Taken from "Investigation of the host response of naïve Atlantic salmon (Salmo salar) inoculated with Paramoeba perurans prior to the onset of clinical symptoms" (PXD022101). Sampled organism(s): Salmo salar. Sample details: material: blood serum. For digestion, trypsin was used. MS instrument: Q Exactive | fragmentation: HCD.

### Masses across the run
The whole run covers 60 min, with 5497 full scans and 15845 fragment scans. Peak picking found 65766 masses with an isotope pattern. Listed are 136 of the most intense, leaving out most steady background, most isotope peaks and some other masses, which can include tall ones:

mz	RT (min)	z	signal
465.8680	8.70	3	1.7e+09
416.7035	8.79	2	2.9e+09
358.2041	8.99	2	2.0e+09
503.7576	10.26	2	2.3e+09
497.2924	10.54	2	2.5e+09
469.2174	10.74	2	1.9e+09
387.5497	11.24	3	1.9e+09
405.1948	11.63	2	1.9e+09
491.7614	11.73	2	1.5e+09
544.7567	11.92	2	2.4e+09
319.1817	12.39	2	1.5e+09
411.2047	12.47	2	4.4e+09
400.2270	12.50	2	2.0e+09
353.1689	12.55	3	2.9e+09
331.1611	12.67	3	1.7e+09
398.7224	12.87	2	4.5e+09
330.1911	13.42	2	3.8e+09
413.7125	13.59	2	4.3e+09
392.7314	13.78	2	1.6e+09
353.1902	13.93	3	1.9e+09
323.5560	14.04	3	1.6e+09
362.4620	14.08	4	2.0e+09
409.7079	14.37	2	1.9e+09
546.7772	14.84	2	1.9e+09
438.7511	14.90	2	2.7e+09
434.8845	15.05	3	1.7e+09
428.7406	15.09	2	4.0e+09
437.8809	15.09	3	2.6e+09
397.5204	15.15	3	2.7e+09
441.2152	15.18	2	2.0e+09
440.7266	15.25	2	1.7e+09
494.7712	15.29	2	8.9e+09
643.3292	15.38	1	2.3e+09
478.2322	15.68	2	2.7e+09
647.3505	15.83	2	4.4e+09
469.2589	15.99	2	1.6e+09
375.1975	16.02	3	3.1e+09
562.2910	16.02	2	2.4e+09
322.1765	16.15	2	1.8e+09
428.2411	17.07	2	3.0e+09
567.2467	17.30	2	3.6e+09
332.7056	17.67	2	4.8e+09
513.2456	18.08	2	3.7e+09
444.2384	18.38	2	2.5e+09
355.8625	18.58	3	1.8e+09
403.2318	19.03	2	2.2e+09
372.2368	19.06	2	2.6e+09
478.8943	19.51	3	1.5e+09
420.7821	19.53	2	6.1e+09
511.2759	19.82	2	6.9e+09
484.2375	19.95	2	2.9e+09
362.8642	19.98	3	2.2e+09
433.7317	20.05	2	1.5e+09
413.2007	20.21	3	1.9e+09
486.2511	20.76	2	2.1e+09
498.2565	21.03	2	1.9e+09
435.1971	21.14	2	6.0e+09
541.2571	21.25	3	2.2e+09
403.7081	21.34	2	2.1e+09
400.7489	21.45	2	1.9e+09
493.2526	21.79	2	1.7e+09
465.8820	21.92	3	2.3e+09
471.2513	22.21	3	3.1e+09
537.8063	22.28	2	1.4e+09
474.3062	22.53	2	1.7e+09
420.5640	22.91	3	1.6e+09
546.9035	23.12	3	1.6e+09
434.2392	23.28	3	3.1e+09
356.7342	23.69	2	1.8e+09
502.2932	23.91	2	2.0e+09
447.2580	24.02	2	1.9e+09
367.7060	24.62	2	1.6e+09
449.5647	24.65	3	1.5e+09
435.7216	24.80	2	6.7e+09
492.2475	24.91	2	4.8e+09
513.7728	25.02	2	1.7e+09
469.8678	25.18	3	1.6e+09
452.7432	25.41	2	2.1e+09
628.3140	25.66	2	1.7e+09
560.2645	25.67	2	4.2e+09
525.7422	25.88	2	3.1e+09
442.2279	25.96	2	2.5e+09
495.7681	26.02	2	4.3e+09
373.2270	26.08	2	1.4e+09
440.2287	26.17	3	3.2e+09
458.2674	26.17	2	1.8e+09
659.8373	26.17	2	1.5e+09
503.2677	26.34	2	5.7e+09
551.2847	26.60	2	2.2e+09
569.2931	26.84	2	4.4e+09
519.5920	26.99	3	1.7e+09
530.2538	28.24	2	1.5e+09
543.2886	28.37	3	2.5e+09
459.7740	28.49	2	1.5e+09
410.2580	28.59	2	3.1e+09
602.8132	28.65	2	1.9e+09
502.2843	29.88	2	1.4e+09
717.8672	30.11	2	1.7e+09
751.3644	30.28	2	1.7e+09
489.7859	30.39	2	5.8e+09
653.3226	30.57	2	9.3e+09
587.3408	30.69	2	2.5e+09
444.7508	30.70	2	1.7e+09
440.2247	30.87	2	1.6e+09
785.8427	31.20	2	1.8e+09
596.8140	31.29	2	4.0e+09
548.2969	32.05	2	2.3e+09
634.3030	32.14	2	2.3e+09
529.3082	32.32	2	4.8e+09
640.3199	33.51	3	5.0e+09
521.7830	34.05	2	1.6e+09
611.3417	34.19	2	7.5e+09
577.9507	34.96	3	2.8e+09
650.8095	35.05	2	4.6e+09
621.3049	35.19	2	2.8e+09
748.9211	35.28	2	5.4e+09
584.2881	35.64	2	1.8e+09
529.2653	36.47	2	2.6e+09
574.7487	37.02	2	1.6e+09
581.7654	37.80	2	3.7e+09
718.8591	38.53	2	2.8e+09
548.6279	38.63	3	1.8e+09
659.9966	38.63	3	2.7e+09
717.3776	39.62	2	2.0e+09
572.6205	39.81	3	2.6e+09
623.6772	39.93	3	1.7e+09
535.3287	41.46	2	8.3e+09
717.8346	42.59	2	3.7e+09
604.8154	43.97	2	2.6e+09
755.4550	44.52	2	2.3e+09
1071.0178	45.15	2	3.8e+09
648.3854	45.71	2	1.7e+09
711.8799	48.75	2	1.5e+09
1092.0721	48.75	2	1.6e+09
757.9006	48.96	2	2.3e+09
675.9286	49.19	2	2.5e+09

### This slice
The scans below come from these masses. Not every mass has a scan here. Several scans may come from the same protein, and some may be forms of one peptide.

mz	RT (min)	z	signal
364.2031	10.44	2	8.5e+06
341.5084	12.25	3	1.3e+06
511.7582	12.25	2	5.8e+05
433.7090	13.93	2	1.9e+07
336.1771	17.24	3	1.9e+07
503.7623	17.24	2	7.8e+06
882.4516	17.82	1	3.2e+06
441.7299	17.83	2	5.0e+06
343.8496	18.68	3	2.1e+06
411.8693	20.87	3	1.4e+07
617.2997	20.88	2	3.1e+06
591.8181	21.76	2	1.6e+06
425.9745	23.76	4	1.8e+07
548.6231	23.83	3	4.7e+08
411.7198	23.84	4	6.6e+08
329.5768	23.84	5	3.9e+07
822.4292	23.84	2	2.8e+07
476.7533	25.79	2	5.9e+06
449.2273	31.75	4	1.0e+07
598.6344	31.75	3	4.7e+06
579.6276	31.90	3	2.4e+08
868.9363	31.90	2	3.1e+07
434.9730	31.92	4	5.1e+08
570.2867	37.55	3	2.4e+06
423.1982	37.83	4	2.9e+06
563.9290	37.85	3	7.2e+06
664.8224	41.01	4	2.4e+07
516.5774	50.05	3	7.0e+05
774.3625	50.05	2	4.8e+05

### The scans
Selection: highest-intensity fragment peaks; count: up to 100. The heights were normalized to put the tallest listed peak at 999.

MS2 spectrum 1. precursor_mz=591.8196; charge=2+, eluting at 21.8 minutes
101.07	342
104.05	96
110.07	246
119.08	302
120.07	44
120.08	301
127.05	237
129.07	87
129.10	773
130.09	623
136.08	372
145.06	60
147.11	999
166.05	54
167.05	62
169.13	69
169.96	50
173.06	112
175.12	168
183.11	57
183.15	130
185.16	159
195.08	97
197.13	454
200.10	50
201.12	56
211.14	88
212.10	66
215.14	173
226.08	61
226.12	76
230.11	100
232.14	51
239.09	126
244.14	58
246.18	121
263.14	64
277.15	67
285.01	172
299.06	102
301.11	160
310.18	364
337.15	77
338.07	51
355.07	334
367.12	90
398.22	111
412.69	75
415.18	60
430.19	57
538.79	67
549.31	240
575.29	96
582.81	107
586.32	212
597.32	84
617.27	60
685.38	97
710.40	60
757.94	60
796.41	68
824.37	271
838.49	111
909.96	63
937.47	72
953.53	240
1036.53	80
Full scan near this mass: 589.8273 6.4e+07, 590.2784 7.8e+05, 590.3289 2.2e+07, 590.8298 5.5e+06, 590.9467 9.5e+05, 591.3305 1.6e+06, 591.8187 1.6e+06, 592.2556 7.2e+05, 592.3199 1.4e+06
Putative peptide: TQDKITDIVK with a sodium ion in place of a proton (+21.982 Da); the site is not settled
Estimated confidence: 90%
Not ruled out: n/a
Source protein: Alpha-1-antitrypsin homolog (LOC106608112, A0A1S3SAE4)
Interpreted peaks:
147.11: y1+
129.10: y1-H2O+
130.09: y1-NH3+
101.07: immonium Q
824.37: b7+
953.53: y8+
586.32: b5+
246.18: y2+
838.49: y7+
582.81: parent-H2O++
230.11: b2+
597.32: y5+
1036.53: b9+
412.69: b7++
937.47: b8+
212.10: b2-H2O+
710.40: y6+

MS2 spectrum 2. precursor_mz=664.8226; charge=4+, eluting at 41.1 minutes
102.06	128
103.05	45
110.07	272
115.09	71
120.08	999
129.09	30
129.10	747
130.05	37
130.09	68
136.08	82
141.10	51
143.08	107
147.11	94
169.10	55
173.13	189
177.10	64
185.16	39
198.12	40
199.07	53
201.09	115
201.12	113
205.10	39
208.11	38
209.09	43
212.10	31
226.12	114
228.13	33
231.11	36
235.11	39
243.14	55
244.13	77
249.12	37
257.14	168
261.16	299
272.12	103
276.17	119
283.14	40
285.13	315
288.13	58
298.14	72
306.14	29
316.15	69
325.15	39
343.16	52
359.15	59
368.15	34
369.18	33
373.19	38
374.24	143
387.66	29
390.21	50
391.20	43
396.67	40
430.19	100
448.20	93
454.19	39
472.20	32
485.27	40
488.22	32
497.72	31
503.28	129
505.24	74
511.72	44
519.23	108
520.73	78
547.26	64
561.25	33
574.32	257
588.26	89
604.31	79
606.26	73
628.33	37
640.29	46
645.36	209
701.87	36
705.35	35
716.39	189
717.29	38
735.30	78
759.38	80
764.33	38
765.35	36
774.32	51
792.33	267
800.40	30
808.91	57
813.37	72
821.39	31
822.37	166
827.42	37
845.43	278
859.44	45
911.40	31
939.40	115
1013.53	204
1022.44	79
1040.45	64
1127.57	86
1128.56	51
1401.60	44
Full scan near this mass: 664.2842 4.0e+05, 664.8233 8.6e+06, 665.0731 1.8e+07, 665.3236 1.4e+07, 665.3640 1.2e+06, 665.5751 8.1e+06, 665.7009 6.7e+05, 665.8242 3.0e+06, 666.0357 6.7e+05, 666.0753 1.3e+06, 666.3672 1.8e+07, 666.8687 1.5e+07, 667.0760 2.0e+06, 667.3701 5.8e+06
Putative peptide: HFYASEGFTVDFKNPAEAAAEINK
Estimated confidence: 99%
Not ruled out: n/a
Source protein: Alpha-1-antitrypsin homolog (LOC106608112, A0A1S3SAE4)
Interpreted peaks:
120.08: immonium F
129.10: y1-H2O+
285.13: b2+
261.16: y2+
845.43: y8+
110.07: immonium H
792.33: b7+
574.32: y5+
645.36: y6+
1013.53: y10+
173.13: internal-TV-CO
716.39: y7+
257.14: a2+
822.37: b14++
374.24: y3+
503.28: y4+
102.06: immonium E
276.17: internal-FK
939.40: b8+
201.09: internal-AE
201.12: internal-TV
519.23: b4+
143.08: internal-AA
272.12: internal-AEA
430.19: b3-H2O+
147.11: y1+
448.20: b3+
588.26: b5-H2O+
1127.57: y11+
136.08: immonium Y
759.38: y14++
1022.44: b9-H2O+
735.30: b6+
520.73: b9++
244.13: y2-NH3+
505.24: internal-DFKN
606.26: b5+
813.37: b14-H2O++
298.14: internal-PAE
115.09: internal-AA-CO
316.15: internal-TVD
130.09: y1-NH3+
177.10: internal-GF-CO
1040.45: b9+
359.15: b6-H2O++
288.13: internal-GFT-H2O
808.91: y15++
169.10: internal-PA
243.14: y4-H2O++
343.16: internal-AEAA
141.10: internal-PA-CO
774.32: b7-H2O+
390.21: internal-FKN
859.44: y16++
511.72: b9-H2O++
1401.60: b12+
391.20: internal-DFK
485.27: y4-H2O+
396.67: b7++
205.10: internal-GF
235.11: internal-YA
717.29: b6-H2O+
764.33: a7+
628.33: y12++
249.12: internal-FT
827.42: y8-H2O+
701.87: y13++
765.35: b13++
231.11: internal-FT-H2O
368.15: b6++
228.13: internal-IN
561.25: b10-H2O++
369.18: internal-PAEA
212.10: internal-NP
911.40: a8+
800.40: y15-NH3++
306.14: internal-GFT
387.66: b7-H2O++

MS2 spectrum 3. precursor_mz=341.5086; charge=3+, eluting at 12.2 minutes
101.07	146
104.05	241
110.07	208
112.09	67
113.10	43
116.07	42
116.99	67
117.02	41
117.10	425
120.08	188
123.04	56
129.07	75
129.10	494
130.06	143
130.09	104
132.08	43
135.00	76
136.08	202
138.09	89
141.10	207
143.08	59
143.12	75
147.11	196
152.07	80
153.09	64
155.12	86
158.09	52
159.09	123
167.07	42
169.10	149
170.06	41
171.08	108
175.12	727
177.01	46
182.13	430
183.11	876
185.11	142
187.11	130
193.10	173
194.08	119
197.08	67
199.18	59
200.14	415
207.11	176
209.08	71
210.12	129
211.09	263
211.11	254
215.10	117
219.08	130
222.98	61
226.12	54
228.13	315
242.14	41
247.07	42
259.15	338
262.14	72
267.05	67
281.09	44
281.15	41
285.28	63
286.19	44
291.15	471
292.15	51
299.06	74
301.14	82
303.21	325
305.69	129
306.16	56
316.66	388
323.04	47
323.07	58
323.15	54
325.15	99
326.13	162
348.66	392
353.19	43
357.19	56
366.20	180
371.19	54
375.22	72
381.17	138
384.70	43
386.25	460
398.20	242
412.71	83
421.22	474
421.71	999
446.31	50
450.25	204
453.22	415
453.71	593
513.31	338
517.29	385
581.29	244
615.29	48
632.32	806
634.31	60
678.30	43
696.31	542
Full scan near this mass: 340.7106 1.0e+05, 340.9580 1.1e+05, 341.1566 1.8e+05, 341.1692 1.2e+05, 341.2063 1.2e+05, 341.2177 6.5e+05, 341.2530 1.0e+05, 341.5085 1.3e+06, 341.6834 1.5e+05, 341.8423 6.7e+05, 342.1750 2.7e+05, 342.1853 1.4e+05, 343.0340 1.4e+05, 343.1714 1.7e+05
Putative peptide: VQVDMM(ox)KR
Estimated confidence: 98%
Not ruled out: n/a
Source protein: Alpha-1-antitrypsin homolog (LOC106608112, A0A1S3SAE4)
Interpreted peaks:
632.32: y5-CH4SO+
175.12: y1+
453.71: y7-NH3++
696.31: y5+
291.15: y4++
386.25: y3-CH4SO+
200.14: a2+
453.22: y7-H2O++
348.66: y5++
316.66: y5-CH4SO++
517.29: y4-CH4SO+
259.15: y4-CH4SO++
303.21: y2+
228.13: b2+
211.11: b2-NH3+
581.29: y4+
398.20: y6++
104.05: immonium M
450.25: y3+
366.20: y6-CH4SO++
101.07: immonium Q
210.12: b2-H2O+
112.09: immonium R-NH3
158.09: y1-NH3+
286.19: y2-NH3+
678.30: y5-H2O+

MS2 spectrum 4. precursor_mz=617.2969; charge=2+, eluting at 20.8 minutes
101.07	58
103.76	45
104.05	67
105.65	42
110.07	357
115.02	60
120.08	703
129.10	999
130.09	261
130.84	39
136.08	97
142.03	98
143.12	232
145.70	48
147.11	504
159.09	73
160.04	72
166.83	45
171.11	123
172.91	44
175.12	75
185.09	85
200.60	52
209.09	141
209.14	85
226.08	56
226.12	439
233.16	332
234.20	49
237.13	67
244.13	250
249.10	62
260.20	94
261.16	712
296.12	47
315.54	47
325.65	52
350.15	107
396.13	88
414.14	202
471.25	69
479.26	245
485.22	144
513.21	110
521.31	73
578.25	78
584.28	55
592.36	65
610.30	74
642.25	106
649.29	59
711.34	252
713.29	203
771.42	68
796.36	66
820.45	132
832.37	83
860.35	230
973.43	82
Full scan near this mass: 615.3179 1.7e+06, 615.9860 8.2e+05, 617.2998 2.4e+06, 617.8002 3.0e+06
Putative peptide: M(ox)EHVEAFINK
Estimated confidence: 90%
Not ruled out: n/a
Source protein: Alpha-1-antitrypsin homolog (LOC106608112, A0A1S3SAE4)
Interpreted peaks:
129.10: y1-H2O+
261.16: y2+
120.08: immonium F
147.11: y1+
110.07: immonium H
130.09: y1-NH3+
244.13: y2-NH3+
479.26: y8++
860.35: b7+
713.29: b6+
414.14: b3+
485.22: a4+
820.45: y7+
513.21: b4+
350.15: b3-CH4SO+
642.25: b5+
396.13: b3-H2O+
209.14: internal-HV-CO
832.37: a7+
578.25: b5-CH4SO+
521.31: y4+
104.05: immonium M
237.13: internal-HV
796.36: b7-CH4SO+
649.29: b6-CH4SO+

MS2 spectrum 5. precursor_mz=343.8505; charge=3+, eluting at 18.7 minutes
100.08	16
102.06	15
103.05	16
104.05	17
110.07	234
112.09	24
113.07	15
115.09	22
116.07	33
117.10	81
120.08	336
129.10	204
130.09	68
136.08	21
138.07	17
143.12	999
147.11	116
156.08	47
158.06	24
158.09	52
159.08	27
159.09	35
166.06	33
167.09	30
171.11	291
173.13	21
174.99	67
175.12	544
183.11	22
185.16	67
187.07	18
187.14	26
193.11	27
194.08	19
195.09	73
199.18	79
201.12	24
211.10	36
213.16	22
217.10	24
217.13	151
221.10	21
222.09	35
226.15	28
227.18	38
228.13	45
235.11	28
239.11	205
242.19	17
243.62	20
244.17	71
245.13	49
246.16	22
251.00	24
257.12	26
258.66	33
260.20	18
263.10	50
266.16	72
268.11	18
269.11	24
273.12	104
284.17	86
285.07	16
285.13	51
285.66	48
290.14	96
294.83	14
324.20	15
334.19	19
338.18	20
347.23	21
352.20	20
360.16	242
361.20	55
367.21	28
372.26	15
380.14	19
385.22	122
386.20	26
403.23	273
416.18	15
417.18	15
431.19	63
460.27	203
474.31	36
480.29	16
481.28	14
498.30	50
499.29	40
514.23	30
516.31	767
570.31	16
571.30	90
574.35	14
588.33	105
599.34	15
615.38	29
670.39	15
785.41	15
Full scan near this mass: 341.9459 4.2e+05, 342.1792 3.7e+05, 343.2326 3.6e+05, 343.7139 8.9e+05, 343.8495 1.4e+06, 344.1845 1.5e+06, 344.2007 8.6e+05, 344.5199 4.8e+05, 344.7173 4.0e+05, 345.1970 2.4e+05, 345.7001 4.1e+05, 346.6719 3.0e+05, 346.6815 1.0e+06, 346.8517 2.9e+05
Putative peptide: PFDATLTHK
Estimated confidence: 99%
Not ruled out: n/a
Source protein: Alpha-1-antitrypsin homolog (LOC106608112, A0A1S3SAE4)
Interpreted peaks:
120.08: immonium F
360.16: b3+
110.07: immonium H
129.10: y1-H2O+
217.13: a2+
385.22: y3+
147.11: y1+
284.17: y2+
266.16: y2-H2O+
130.09: y1-NH3+
431.19: b4+
498.30: y4+
245.13: b2+
514.23: b5-H2O+
367.21: y3-H2O+
193.11: y3++
352.20: internal-LTH
334.19: internal-LTH-H2O
480.29: y4-H2O+
785.41: y7+
599.34: y5+
670.39: y6+
481.28: y4-NH3+

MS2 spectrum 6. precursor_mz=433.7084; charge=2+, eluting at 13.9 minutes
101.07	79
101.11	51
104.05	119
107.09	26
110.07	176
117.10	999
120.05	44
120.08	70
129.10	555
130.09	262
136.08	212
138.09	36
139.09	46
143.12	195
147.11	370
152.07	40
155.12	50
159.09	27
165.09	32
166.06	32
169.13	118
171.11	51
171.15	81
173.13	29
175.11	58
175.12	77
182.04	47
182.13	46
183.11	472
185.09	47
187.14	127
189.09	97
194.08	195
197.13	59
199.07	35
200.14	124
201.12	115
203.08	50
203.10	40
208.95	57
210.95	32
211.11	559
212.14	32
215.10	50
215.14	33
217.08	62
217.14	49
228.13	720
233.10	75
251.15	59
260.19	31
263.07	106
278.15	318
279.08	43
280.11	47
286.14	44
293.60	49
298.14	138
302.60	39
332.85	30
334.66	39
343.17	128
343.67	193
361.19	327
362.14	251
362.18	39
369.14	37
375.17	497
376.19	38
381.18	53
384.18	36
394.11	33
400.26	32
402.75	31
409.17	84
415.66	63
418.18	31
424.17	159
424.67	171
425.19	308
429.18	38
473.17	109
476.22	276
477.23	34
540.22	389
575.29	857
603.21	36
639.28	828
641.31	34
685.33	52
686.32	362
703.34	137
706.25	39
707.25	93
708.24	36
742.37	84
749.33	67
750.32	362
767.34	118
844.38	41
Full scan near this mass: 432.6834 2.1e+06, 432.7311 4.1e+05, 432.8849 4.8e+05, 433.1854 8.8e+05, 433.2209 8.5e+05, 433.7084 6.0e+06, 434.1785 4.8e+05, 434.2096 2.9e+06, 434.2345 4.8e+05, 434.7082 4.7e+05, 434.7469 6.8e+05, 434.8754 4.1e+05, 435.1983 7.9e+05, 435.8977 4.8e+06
Compared with scan 3, this peptide measures about 156.10 Da lighter. The peaks in common include that scan's b2+. Moved by the same mass: that scan's y2+ to 147.11 (y1+ here), y4+ to 425.19 (y3+ here), y5+ to 540.22 (y4+ here).
Putative peptide: VQVDM(ox)MK
Estimated confidence: 95%
Not ruled out: n/a
Source protein: Alpha-1-antitrypsin homolog (LOC106608112, A0A1S3SAE4)
Interpreted peaks:
575.29: y5-CH4SO+
639.28: y5+
228.13: b2+
211.11: b2-NH3+
129.10: y1-H2O+
375.17: y6-H2O++
540.22: y4+
147.11: y1+
750.32: y6-NH3+
361.19: y3-CH4SO+
278.15: y2+
425.19: y3+
476.22: y4-CH4SO+
130.09: y1-NH3+
362.14: internal-VDM(ox)
703.34: y6-CH4SO+
200.14: a2+
104.05: immonium M
767.34: y6+
101.07: immonium Q
749.33: y6-H2O+
101.11: immonium K
394.11: internal-DM(ox)M

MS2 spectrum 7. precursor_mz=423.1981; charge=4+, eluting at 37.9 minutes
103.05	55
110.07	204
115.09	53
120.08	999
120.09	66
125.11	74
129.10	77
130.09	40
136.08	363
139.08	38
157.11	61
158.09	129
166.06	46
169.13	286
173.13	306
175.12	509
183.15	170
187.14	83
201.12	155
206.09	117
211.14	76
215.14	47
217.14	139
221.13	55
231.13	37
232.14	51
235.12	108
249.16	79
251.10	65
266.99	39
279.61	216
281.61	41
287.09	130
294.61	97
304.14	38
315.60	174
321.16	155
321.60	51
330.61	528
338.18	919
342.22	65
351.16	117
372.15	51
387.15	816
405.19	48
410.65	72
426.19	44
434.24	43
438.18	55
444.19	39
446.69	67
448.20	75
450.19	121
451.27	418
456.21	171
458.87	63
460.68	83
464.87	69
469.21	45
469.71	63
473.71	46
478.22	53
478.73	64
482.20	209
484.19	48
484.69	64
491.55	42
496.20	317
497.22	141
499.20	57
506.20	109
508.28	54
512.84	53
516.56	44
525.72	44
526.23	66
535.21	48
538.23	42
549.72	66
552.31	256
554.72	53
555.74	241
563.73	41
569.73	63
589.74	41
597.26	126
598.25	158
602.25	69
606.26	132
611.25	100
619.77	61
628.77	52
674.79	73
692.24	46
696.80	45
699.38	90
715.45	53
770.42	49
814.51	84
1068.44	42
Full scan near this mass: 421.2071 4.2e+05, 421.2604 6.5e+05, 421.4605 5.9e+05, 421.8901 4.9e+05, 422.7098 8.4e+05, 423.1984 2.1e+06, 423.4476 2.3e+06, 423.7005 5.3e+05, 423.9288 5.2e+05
Putative peptide: LSPHNADFAFTLYR, carrying a calcium ion in place of two protons (+37.947 Da) at an undetermined site
Estimated confidence: 90%
Not ruled out: n/a
Source protein: Alpha-1-antitrypsin homolog (LOC106608112, A0A1S3SAE4)
Interpreted peaks:
120.08: immonium F
338.18: y2+
387.15: b7++
175.12: y1+
451.27: y3+
136.08: immonium Y
496.20: b9++
173.13: a2+
552.31: y4+
110.07: immonium H
201.12: b2+
321.16: y2-NH3+
497.22: y12+++
158.09: y1-NH3+
235.12: internal-PH
611.25: b11-H2O++
699.38: y5+
187.14: internal-TL-CO
460.68: b8++
464.87: y11+++
526.23: y13+++
569.73: b10++
619.77: y10-NH3++
157.11: y1-H2O+
770.42: y6+
215.14: internal-TL
696.80: y11++
434.24: y3-NH3+

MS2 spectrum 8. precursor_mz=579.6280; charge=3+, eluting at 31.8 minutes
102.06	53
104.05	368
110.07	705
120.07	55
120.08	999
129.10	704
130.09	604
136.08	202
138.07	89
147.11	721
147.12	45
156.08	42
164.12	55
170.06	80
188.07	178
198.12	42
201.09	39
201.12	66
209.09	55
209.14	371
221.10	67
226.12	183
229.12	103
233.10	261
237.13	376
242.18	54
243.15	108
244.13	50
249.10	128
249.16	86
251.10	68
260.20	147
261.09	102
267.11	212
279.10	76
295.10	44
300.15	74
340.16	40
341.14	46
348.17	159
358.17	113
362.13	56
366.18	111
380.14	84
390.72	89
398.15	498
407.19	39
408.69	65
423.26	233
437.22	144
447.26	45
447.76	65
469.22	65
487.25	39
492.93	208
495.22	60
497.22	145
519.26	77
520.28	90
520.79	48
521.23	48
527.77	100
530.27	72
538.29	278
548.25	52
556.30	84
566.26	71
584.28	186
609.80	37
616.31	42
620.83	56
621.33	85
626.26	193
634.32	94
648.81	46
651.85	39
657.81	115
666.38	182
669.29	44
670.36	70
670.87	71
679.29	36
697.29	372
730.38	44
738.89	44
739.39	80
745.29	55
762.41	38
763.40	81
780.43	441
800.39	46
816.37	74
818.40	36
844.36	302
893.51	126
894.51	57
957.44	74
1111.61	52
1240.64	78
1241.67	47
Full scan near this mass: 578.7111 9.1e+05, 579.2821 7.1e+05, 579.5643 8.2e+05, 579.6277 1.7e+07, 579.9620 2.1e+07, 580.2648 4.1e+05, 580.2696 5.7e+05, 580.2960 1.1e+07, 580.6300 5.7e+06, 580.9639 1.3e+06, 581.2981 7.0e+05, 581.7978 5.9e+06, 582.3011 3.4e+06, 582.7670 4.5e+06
Putative peptide: MEHVEAFINKDYLK
Estimated confidence: 99%
Not ruled out: n/a
Source protein: Alpha-1-antitrypsin homolog (LOC106608112, A0A1S3SAE4)
Interpreted peaks:
120.08: immonium F
147.11: y1+
110.07: immonium H
129.10: y1-H2O+
130.09: y1-NH3+
398.15: b3+
780.43: y6+
237.13: internal-HV
697.29: b6+
209.14: internal-HV-CO
104.05: immonium M
844.36: b7+
538.29: y4+
233.10: a2+
423.26: y3+
267.11: internal-EH
492.93: y12+++
136.08: immonium Y
626.26: b5+
666.38: y5+
348.17: internal-EHV-H2O
260.20: y2+
497.22: b4+
437.22: internal-HVEA
249.10: internal-EH-H2O
893.51: y7+
657.81: b11++
358.17: internal-NKD
366.18: internal-EHV
243.15: internal-NK
229.12: internal-VE
261.09: b2+
520.28: y4-H2O+
390.72: y6++
621.33: y10++ isotope
380.14: b3-H2O+
763.40: y6-NH3+
1240.64: y10+
279.10: internal-DY
957.44: b8+
300.15: internal-VEA
816.37: a7+
670.87: y11++ isotope
670.36: y11++
251.10: internal-DY-CO
201.12: internal-VE-CO
469.22: a4+
495.22: internal-EHVE
620.83: y10++
242.18: y2-H2O+
102.06: immonium E
1111.61: y9+
244.13: internal-KD
521.23: internal-NKDY
520.79: y8++
648.81: b11-H2O++
447.26: y7++
738.89: y12++
730.38: y12-NH3++
407.19: internal-KDY
201.09: internal-EA
762.41: y6-H2O+
679.29: b6-H2O+

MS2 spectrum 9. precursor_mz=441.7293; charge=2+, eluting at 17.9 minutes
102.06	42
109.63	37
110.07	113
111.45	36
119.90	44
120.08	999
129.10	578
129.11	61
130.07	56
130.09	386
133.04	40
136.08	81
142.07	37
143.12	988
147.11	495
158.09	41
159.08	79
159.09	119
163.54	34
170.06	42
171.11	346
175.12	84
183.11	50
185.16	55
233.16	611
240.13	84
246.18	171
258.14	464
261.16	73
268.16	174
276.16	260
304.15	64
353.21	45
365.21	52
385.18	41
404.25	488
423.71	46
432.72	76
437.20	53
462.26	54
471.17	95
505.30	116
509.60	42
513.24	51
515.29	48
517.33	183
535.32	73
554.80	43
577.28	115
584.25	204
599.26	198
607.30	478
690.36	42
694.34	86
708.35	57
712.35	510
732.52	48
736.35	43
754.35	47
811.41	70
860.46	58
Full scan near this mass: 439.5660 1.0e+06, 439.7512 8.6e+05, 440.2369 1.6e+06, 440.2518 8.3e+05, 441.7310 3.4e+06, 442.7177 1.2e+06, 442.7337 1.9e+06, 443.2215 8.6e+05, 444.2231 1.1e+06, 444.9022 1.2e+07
Putative peptide: AVLSVDEK, carrying a sodium ion in place of a proton (+21.982 Da) at an undetermined site
Estimated confidence: 90%
Not ruled out: n/a
Source protein: Alpha-1-antitrypsin homolog (LOC106608112, A0A1S3SAE4)
Interpreted peaks:
143.12: a2+
129.10: y1-H2O+
712.35: y6+
147.11: y1+
607.30: b6+
258.14: y2-H2O+
130.09: y1-NH3+
171.11: b2+
276.16: y2+
599.26: y5+
694.34: y6-H2O+
432.72: parent-H2O++
811.41: y7+
708.35: a7+
437.20: internal-LSVD(na)
353.21: b4-H2O+
736.35: b7+
102.06: immonium E

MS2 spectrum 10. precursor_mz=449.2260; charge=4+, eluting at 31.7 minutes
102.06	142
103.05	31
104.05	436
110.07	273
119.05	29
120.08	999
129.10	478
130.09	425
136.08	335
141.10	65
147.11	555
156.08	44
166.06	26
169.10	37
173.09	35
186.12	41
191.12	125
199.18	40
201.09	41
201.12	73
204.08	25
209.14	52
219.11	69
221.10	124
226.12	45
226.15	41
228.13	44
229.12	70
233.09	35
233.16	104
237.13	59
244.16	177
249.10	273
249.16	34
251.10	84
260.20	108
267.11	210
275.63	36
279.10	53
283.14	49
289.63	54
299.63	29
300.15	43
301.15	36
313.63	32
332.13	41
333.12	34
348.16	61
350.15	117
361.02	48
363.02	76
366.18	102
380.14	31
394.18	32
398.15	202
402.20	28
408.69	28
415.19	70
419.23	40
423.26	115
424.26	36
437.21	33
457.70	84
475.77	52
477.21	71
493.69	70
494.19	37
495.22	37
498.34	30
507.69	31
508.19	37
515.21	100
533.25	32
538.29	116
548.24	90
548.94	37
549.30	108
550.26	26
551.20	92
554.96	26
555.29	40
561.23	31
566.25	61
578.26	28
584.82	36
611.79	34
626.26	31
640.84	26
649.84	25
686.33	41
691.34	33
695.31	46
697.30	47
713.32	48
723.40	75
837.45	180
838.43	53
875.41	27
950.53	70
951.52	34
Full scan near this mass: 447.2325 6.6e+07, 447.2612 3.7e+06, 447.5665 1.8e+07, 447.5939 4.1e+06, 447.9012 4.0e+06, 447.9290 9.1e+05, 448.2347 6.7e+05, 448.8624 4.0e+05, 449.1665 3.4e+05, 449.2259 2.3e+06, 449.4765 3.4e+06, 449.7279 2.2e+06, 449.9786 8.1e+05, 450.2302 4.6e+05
Against scan 8, the neutral mass is about 57.01 Da heavier. Recurring here: that scan's b3+, b5+, b6+, y1+, y2+, y3+ and y4+. Moved by the same mass, divided by the ion's charge: scan 8's b11++ to 686.33, y5+ to 723.40, y6+ to 837.45, y6++ to 419.23, y7+ to 950.53.
Putative peptide: MEHVEAFINK(cam)DYLK
Estimated confidence: 90%
Not ruled out: n/a
Source protein: Alpha-1-antitrypsin homolog (LOC106608112, A0A1S3SAE4)
Interpreted peaks:
120.08: immonium F
147.11: y1+
129.10: y1-H2O+
104.05: immonium M
130.09: y1-NH3+
136.08: immonium Y
110.07: immonium H
249.10: internal-EH-H2O
267.11: internal-EH
398.15: b3+
837.45: y6+
102.06: immonium E
191.12: internal-AF-CO
538.29: y4+
423.26: y3+
260.20: y2+
549.30: y8++
366.18: internal-EHV
251.10: internal-DY-CO
723.40: y5+
201.12: internal-VE-CO
229.12: internal-VE
415.19: internal-NK(cam)D
950.53: y7+
219.11: internal-AF
348.16: internal-EHV-H2O
237.13: internal-HV
279.10: internal-DY
209.14: internal-HV-CO
475.77: y7++
697.30: b6+
228.13: internal-IN
300.15: internal-VEA
201.09: internal-EA
686.33: b11++
419.23: y6++
555.29: y13+++ isotope
495.22: internal-EHVE
301.15: internal-K(cam)D
584.82: y9++
173.09: internal-EA-CO
233.09: a2+
437.21: internal-HVEA
313.63: b5++
380.14: b3-H2O+
626.26: b5+
578.26: internal-NK(cam)DY
640.84: y10-NH3++
554.96: y13+++

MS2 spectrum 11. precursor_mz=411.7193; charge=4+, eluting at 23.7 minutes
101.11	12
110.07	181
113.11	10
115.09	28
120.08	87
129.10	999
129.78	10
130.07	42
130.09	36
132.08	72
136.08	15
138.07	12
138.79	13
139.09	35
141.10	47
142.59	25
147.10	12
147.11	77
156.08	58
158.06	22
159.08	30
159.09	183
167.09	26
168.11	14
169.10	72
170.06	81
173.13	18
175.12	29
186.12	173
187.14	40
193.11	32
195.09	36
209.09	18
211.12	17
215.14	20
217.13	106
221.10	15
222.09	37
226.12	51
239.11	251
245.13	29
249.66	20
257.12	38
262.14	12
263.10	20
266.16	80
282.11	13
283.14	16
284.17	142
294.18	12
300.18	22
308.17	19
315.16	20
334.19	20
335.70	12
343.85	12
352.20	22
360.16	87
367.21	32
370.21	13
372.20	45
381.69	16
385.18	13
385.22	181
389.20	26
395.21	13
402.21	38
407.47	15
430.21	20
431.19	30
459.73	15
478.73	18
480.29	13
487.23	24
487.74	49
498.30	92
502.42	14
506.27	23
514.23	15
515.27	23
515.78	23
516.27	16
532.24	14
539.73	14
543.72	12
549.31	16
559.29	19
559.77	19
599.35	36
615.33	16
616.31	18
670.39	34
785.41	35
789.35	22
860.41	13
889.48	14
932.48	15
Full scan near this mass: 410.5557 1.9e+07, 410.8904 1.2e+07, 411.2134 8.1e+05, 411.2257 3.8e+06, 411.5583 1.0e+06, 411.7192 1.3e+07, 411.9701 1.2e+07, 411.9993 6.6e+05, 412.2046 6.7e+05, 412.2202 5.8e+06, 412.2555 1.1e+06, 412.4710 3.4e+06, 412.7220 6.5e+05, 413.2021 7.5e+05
Compared with scan 5, the neutral mass is about 614.32 Da heavier. Recurring here: scan 5's y1+, y2+, y3+, y3++, y4+, y5+, y6+ and y7+.
Putative peptide: GKWDKPFDATLTHK
Estimated confidence: 99%
Not ruled out: n/a
Source protein: Alpha-1-antitrypsin homolog (LOC106608112, A0A1S3SAE4)
Interpreted peaks:
129.10: y1-H2O+
159.09: immonium W
110.07: immonium H
385.22: y3+
186.12: b2+
284.17: y2+
498.30: y4+
360.16: internal-PFD
120.08: immonium F
266.16: y2-H2O+
147.11: y1+
169.10: b2-NH3+
487.74: b8++
372.20: b3+
130.09: y1-NH3+
599.35: y5+
785.41: y7+
670.39: y6+
367.21: y3-H2O+
193.11: y3++
431.19: internal-PFDA
142.59: y2++
487.23: b4+
515.27: y9++
506.27: y9-H2O++
352.20: internal-LTH
300.18: y5++
249.66: y4++
334.19: internal-LTH-H2O
478.73: b8-H2O++
615.33: b5+
407.47: parent-NH3++++
932.48: y8+
168.11: b2-H2O+
532.24: internal-PFDAT
480.29: y4-H2O+
335.70: y6++
101.11: immonium K
343.85: y9+++

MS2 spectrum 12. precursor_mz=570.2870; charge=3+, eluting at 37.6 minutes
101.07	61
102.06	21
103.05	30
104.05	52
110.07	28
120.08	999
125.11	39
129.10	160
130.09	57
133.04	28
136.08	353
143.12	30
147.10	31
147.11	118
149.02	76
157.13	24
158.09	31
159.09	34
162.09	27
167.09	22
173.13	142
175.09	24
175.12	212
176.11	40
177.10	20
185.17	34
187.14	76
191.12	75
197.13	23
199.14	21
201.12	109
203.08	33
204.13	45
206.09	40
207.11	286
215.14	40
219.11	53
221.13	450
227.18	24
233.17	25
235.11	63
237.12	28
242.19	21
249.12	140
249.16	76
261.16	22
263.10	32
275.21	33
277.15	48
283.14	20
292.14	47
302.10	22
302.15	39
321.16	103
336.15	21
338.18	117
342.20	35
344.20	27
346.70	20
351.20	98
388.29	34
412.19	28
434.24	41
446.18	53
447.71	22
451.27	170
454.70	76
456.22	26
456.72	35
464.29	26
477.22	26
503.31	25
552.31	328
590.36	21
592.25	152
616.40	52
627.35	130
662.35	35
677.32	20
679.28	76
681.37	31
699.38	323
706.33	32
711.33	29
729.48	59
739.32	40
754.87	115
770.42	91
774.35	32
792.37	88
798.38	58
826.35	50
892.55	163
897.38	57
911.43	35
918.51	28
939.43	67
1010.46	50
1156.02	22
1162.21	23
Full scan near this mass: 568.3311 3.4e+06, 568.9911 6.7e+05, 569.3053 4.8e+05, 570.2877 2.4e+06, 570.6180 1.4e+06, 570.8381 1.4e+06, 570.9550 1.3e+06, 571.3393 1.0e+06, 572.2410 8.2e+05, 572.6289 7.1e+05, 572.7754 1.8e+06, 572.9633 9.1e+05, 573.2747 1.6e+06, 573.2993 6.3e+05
Compared with scan 7, this peptide measures about 19.08 Da heavier. Recurring here: scan 7's b2+, y1+, y2+, y3+, y4+, y5+ and y6+. Moved by the same mass, divided by the ion's charge: that scan's y11++ to 706.33.
Putative peptide: LSPH(cam)NADFAFTLYR
Estimated confidence: 70%
Not ruled out: n/a
Source protein: Alpha-1-antitrypsin homolog (LOC106608112, A0A1S3SAE4), if the peptide is right
Interpreted peaks:
120.08: immonium F
221.13: internal-FT-CO
136.08: immonium Y
552.31: y4+
699.38: y5+
175.12: y1+
451.27: y3+
592.25: internal-PH(cam)NAD
173.13: a2+
249.12: internal-FT
338.18: y2+
754.87: y12++
201.12: b2+
321.16: y2-NH3+
770.42: y6+
792.37: b7+
187.14: internal-TL-CO
249.16: internal-LY-CO
191.12: internal-FA-CO
939.43: b8+
235.11: internal-DF-CO
798.38: y13++
219.11: internal-FA
1010.46: b9+
277.15: internal-LY
292.14: internal-PH(cam)
434.24: y3-NH3+
739.32: internal-PH(cam)NADF
215.14: internal-TL
911.43: a8+
774.35: b7-H2O+
706.33: y11++
263.10: internal-DF
158.09: y1-NH3+
681.37: y5-H2O+
110.07: immonium H
477.22: internal-PH(cam)NA
197.13: internal-TL-H2O

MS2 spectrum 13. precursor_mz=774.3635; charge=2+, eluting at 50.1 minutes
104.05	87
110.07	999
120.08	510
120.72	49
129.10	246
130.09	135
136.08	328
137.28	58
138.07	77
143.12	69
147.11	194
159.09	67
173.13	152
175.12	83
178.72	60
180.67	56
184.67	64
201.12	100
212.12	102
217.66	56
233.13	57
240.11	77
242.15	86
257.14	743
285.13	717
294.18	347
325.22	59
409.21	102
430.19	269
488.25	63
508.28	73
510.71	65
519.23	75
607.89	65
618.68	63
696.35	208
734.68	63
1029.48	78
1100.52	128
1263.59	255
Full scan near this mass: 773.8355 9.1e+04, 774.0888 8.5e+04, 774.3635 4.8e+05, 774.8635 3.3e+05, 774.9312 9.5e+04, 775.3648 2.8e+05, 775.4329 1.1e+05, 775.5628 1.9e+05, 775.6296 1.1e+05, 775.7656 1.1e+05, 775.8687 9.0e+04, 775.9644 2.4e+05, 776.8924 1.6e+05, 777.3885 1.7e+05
Relative to scan 2, the neutral mass is about 1108.55 Da lighter. The peaks in common include that scan's b2+, b4+ and y1+.
Putative peptide: HFYASEGFTVDFK
Estimated confidence: 99%
Not ruled out: n/a
Source protein: Alpha-1-antitrypsin homolog (LOC106608112, A0A1S3SAE4)
Interpreted peaks:
110.07: immonium H
257.14: a2+
285.13: b2+
120.08: immonium F
294.18: y2+
136.08: immonium Y
430.19: b3-H2O+
1263.59: y11+
129.10: y1-H2O+
147.11: y1+
173.13: internal-TV-CO
130.09: y1-NH3+
1100.52: y10+
409.21: y3+
201.12: internal-TV
1029.48: y9+
519.23: b4+
508.28: y4+

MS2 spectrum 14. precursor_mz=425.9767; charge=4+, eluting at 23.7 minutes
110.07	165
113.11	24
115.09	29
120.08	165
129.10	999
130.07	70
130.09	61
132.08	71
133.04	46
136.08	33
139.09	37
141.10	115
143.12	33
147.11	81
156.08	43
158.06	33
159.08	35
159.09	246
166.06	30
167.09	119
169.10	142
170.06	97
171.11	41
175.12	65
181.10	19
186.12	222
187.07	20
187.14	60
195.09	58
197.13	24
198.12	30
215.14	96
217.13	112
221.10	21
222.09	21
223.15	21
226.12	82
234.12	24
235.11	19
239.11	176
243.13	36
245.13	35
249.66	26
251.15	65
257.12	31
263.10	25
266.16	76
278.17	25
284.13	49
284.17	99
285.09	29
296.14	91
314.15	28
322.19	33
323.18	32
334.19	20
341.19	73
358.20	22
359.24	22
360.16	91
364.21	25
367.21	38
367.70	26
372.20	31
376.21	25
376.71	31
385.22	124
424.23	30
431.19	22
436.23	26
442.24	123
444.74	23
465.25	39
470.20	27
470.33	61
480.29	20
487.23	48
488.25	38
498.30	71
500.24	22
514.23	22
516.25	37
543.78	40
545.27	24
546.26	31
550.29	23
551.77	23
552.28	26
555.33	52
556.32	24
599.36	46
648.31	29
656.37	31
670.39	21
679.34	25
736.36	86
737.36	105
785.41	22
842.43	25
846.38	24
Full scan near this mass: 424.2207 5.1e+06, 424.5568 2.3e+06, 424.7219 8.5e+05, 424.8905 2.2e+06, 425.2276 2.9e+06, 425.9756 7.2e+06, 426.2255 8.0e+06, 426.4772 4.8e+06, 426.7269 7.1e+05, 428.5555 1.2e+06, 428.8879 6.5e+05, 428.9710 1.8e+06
Putative peptide: none found

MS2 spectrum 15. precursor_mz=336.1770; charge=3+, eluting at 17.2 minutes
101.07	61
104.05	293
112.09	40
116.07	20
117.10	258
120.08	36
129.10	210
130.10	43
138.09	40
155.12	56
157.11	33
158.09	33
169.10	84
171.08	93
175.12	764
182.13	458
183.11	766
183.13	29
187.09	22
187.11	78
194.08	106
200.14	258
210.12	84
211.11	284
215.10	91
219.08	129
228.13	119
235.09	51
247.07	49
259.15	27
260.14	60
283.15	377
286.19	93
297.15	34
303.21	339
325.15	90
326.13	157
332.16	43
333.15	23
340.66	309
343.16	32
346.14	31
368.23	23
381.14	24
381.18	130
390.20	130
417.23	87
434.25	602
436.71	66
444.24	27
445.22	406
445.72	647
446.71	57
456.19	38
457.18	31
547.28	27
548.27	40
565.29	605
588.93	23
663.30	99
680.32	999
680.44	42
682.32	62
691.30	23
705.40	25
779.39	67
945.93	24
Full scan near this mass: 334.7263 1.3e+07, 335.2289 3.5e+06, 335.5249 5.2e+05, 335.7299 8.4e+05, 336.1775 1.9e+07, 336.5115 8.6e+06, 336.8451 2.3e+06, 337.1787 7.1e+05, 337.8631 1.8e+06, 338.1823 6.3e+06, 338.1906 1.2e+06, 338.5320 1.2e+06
Compared with scan 3, the neutral mass is about 15.99 Da lighter. The peaks in common include that scan's b2+, y1+ and y2+. Shifted by that mass, divided by the ion's charge: scan 3's y3+ to 434.25, y4+ to 565.29, y4++ to 283.15, y5+ to 680.32, y5++ to 340.66.
Putative peptide: VQVDMMKR
Estimated confidence: 99%
Not ruled out: n/a
Source protein: Alpha-1-antitrypsin homolog (LOC106608112, A0A1S3SAE4)
Interpreted peaks:
680.32: y5+
175.12: y1+
445.72: y7-NH3++
565.29: y4+
434.25: y3+
445.22: y7-H2O++
283.15: y4++
303.21: y2+
340.66: y5++
104.05: immonium M
211.11: b2-NH3+
200.14: a2+
390.20: y6++
219.08: internal-DM-CO
228.13: b2+
663.30: y5-NH3+
286.19: y2-NH3+
215.10: internal-VD
417.23: y3-NH3+
210.12: b2-H2O+
187.11: internal-VD-CO
779.39: y6+
101.07: immonium Q
260.14: internal-MK
247.07: internal-DM
548.27: y4-NH3+
112.09: immonium R-NH3
157.11: y1-H2O+
158.09: y1-NH3+
343.16: internal-QVD
346.14: internal-VDM
547.28: y4-H2O+

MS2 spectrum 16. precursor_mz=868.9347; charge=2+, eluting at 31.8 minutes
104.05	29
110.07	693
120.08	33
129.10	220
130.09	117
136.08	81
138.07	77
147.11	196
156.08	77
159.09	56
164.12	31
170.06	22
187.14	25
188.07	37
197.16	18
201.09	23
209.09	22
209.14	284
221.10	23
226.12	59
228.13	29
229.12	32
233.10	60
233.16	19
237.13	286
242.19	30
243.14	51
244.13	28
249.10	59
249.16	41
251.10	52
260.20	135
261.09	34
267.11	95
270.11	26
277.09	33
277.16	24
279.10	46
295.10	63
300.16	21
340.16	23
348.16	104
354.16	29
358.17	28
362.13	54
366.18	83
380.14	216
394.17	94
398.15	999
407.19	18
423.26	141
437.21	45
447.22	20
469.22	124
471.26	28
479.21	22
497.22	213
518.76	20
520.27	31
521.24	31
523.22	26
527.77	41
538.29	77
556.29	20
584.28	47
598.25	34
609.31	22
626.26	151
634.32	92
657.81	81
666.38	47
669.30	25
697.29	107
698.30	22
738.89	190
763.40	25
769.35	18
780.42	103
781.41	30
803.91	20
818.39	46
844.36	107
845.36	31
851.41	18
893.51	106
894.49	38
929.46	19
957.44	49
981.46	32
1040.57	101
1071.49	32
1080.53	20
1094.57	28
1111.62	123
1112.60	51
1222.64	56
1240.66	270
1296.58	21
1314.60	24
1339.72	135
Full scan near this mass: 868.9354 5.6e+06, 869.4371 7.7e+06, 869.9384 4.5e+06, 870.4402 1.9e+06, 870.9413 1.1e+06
Same neutral mass as scan 8, at another charge and at about the same time. Recurring here: that scan's y3+, y4+, y5+, y6+, y7+, y9+, y10+ and y12++.
Putative peptide: MEHVEAFINKDYLK
Estimated confidence: 99%
Not ruled out: n/a
Source protein: Alpha-1-antitrypsin homolog (LOC106608112, A0A1S3SAE4)
Interpreted peaks:
398.15: b3+
110.07: immonium H
237.13: internal-HV
209.14: internal-HV-CO
1240.66: y10+
129.10: y1-H2O+
380.14: b3-H2O+
497.22: b4+
147.11: y1+
738.89: y12++
626.26: b5+
423.26: y3+
260.20: y2+
1339.72: y11+
469.22: a4+
1111.62: y9+
130.09: y1-NH3+
697.29: b6+
844.36: b7+
893.51: y7+
348.16: internal-EHV-H2O
780.42: y6+
1040.57: y8+
267.11: internal-EH
366.18: internal-EHV
136.08: immonium Y
657.81: b11++
538.29: y4+
233.10: a2+
249.10: internal-EH-H2O
1222.64: y10-H2O+
251.10: internal-DY-CO
243.14: internal-NK
957.44: b8+
666.38: y5+
279.10: internal-DY
437.21: internal-HVEA
249.16: internal-YL-CO
261.09: b2+
120.08: immonium F
229.12: internal-VE
1071.49: b9+
521.24: internal-NKDY
520.27: y4-H2O+
242.19: y2-H2O+
104.05: immonium M
228.13: internal-IN
358.17: internal-NKD
471.26: internal-INKD
244.13: internal-KD
669.30: a6+
763.40: y6-NH3+
1314.60: b11+
277.16: internal-YL
201.09: internal-EA
479.21: b4-H2O+
300.16: internal-VEA
447.22: internal-VEAF
407.19: internal-KDY

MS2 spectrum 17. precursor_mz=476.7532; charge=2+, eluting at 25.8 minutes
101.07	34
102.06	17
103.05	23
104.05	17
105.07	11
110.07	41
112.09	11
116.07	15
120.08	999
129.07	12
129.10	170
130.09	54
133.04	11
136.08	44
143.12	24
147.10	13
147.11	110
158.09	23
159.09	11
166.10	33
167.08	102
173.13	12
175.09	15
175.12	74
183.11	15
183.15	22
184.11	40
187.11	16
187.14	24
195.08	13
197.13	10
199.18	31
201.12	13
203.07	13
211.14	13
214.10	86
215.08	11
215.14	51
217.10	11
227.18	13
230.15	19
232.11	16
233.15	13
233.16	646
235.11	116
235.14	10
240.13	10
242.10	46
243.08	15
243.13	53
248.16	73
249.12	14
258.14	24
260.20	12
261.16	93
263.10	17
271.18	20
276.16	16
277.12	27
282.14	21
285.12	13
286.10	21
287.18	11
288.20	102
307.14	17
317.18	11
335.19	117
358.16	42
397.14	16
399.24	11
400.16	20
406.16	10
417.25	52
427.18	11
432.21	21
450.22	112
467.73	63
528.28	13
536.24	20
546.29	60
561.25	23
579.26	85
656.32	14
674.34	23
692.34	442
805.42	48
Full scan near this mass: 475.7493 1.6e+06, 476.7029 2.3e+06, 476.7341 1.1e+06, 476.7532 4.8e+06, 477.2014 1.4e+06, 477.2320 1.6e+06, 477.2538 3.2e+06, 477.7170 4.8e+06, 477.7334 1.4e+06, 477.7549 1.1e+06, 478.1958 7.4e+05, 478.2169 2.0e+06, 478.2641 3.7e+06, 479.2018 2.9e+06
Putative peptide: FILEDSTK
Estimated confidence: 99%
Not ruled out: n/a
Source protein: Alpha-1-antitrypsin homolog (LOC106608112, A0A1S3SAE4)
Interpreted peaks:
120.08: immonium F
233.16: a2+
692.34: y6+
129.10: y1-H2O+
335.19: y3+
450.22: y4+
147.11: y1+
261.16: b2+
579.26: y5+
248.16: y2+
130.09: y1-NH3+
243.13: internal-LE
215.14: internal-LE-CO
805.42: y7+
358.16: internal-LED
199.18: internal-IL-CO
674.34: y6-H2O+
561.25: y5-H2O+
432.21: y4-H2O+
230.15: y2-H2O+
102.06: immonium E
227.18: internal-IL
203.07: internal-DS
217.10: y4-NH3++
317.18: y3-H2O+

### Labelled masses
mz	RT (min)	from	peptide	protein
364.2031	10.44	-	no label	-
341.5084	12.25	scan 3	VQVDMM(ox)KR	Alpha-1-antitrypsin homolog (A0A1S3SAE4)
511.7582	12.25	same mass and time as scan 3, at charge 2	VQVDMM(ox)KR	Alpha-1-antitrypsin homolog (A0A1S3SAE4)
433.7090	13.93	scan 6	VQVDM(ox)MK	Alpha-1-antitrypsin homolog (A0A1S3SAE4)
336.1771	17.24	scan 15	VQVDMMKR	Alpha-1-antitrypsin homolog (A0A1S3SAE4)
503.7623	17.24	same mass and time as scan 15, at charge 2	VQVDMMKR	Alpha-1-antitrypsin homolog (A0A1S3SAE4)
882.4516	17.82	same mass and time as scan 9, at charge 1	AVLSVDEK + a sodium ion in place of a proton (+21.982 Da) (site open)	Alpha-1-antitrypsin homolog (A0A1S3SAE4)
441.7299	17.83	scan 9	AVLSVDEK + a sodium ion in place of a proton (+21.982 Da) (site open)	Alpha-1-antitrypsin homolog (A0A1S3SAE4)
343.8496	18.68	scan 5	PFDATLTHK	Alpha-1-antitrypsin homolog (A0A1S3SAE4)
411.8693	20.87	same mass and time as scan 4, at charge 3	M(ox)EHVEAFINK	Alpha-1-antitrypsin homolog (A0A1S3SAE4)
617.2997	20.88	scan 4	M(ox)EHVEAFINK	Alpha-1-antitrypsin homolog (A0A1S3SAE4)
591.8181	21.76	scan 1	TQDKITDIVK, carrying a sodium ion in place of a proton (+21.982 Da) at an undetermined site	Alpha-1-antitrypsin homolog (A0A1S3SAE4)
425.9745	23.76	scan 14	no label	-
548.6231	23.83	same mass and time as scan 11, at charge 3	GKWDKPFDATLTHK	Alpha-1-antitrypsin homolog (A0A1S3SAE4)
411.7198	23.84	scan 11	GKWDKPFDATLTHK	Alpha-1-antitrypsin homolog (A0A1S3SAE4)
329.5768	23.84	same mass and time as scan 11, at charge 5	GKWDKPFDATLTHK	Alpha-1-antitrypsin homolog (A0A1S3SAE4)
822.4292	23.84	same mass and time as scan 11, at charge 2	GKWDKPFDATLTHK	Alpha-1-antitrypsin homolog (A0A1S3SAE4)
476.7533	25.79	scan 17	FILEDSTK	Alpha-1-antitrypsin homolog (A0A1S3SAE4)
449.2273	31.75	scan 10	MEHVEAFINK(cam)DYLK	Alpha-1-antitrypsin homolog (A0A1S3SAE4)
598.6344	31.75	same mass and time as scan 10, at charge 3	MEHVEAFINK(cam)DYLK	Alpha-1-antitrypsin homolog (A0A1S3SAE4)
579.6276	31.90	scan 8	MEHVEAFINKDYLK	Alpha-1-antitrypsin homolog (A0A1S3SAE4)
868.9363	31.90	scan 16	MEHVEAFINKDYLK	Alpha-1-antitrypsin homolog (A0A1S3SAE4)
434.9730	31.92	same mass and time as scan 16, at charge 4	MEHVEAFINKDYLK	Alpha-1-antitrypsin homolog (A0A1S3SAE4)
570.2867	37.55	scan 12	LSPH(cam)NADFAFTLYR (uncertain)	Alpha-1-antitrypsin homolog (A0A1S3SAE4), if the peptide is right
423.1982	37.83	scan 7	LSPHNADFAFTLYR plus a calcium ion in place of two protons (+37.947 Da), site not determined	Alpha-1-antitrypsin homolog (A0A1S3SAE4)
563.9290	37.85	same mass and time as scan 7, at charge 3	LSPHNADFAFTLYR with a calcium ion in place of two protons (+37.947 Da); the site is not settled	Alpha-1-antitrypsin homolog (A0A1S3SAE4)
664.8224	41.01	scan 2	HFYASEGFTVDFKNPAEAAAEINK	Alpha-1-antitrypsin homolog (A0A1S3SAE4)
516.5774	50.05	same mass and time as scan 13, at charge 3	HFYASEGFTVDFK	Alpha-1-antitrypsin homolog (A0A1S3SAE4)
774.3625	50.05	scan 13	HFYASEGFTVDFK	Alpha-1-antitrypsin homolog (A0A1S3SAE4)

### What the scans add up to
- Scans 1, 2, 3, 4, 5, 6, 7, 8, 9, 10, 11, 13, 15, 16 and 17: 12 peptides of Alpha-1-antitrypsin homolog (LOC106608112, A0A1S3SAE4). These scans cover residues 59-72, 168-191, 197-206, 224-237, 248-255, 292-305, 368-375 and 405-412 of its 426 residues. Scan 12 may belong here too.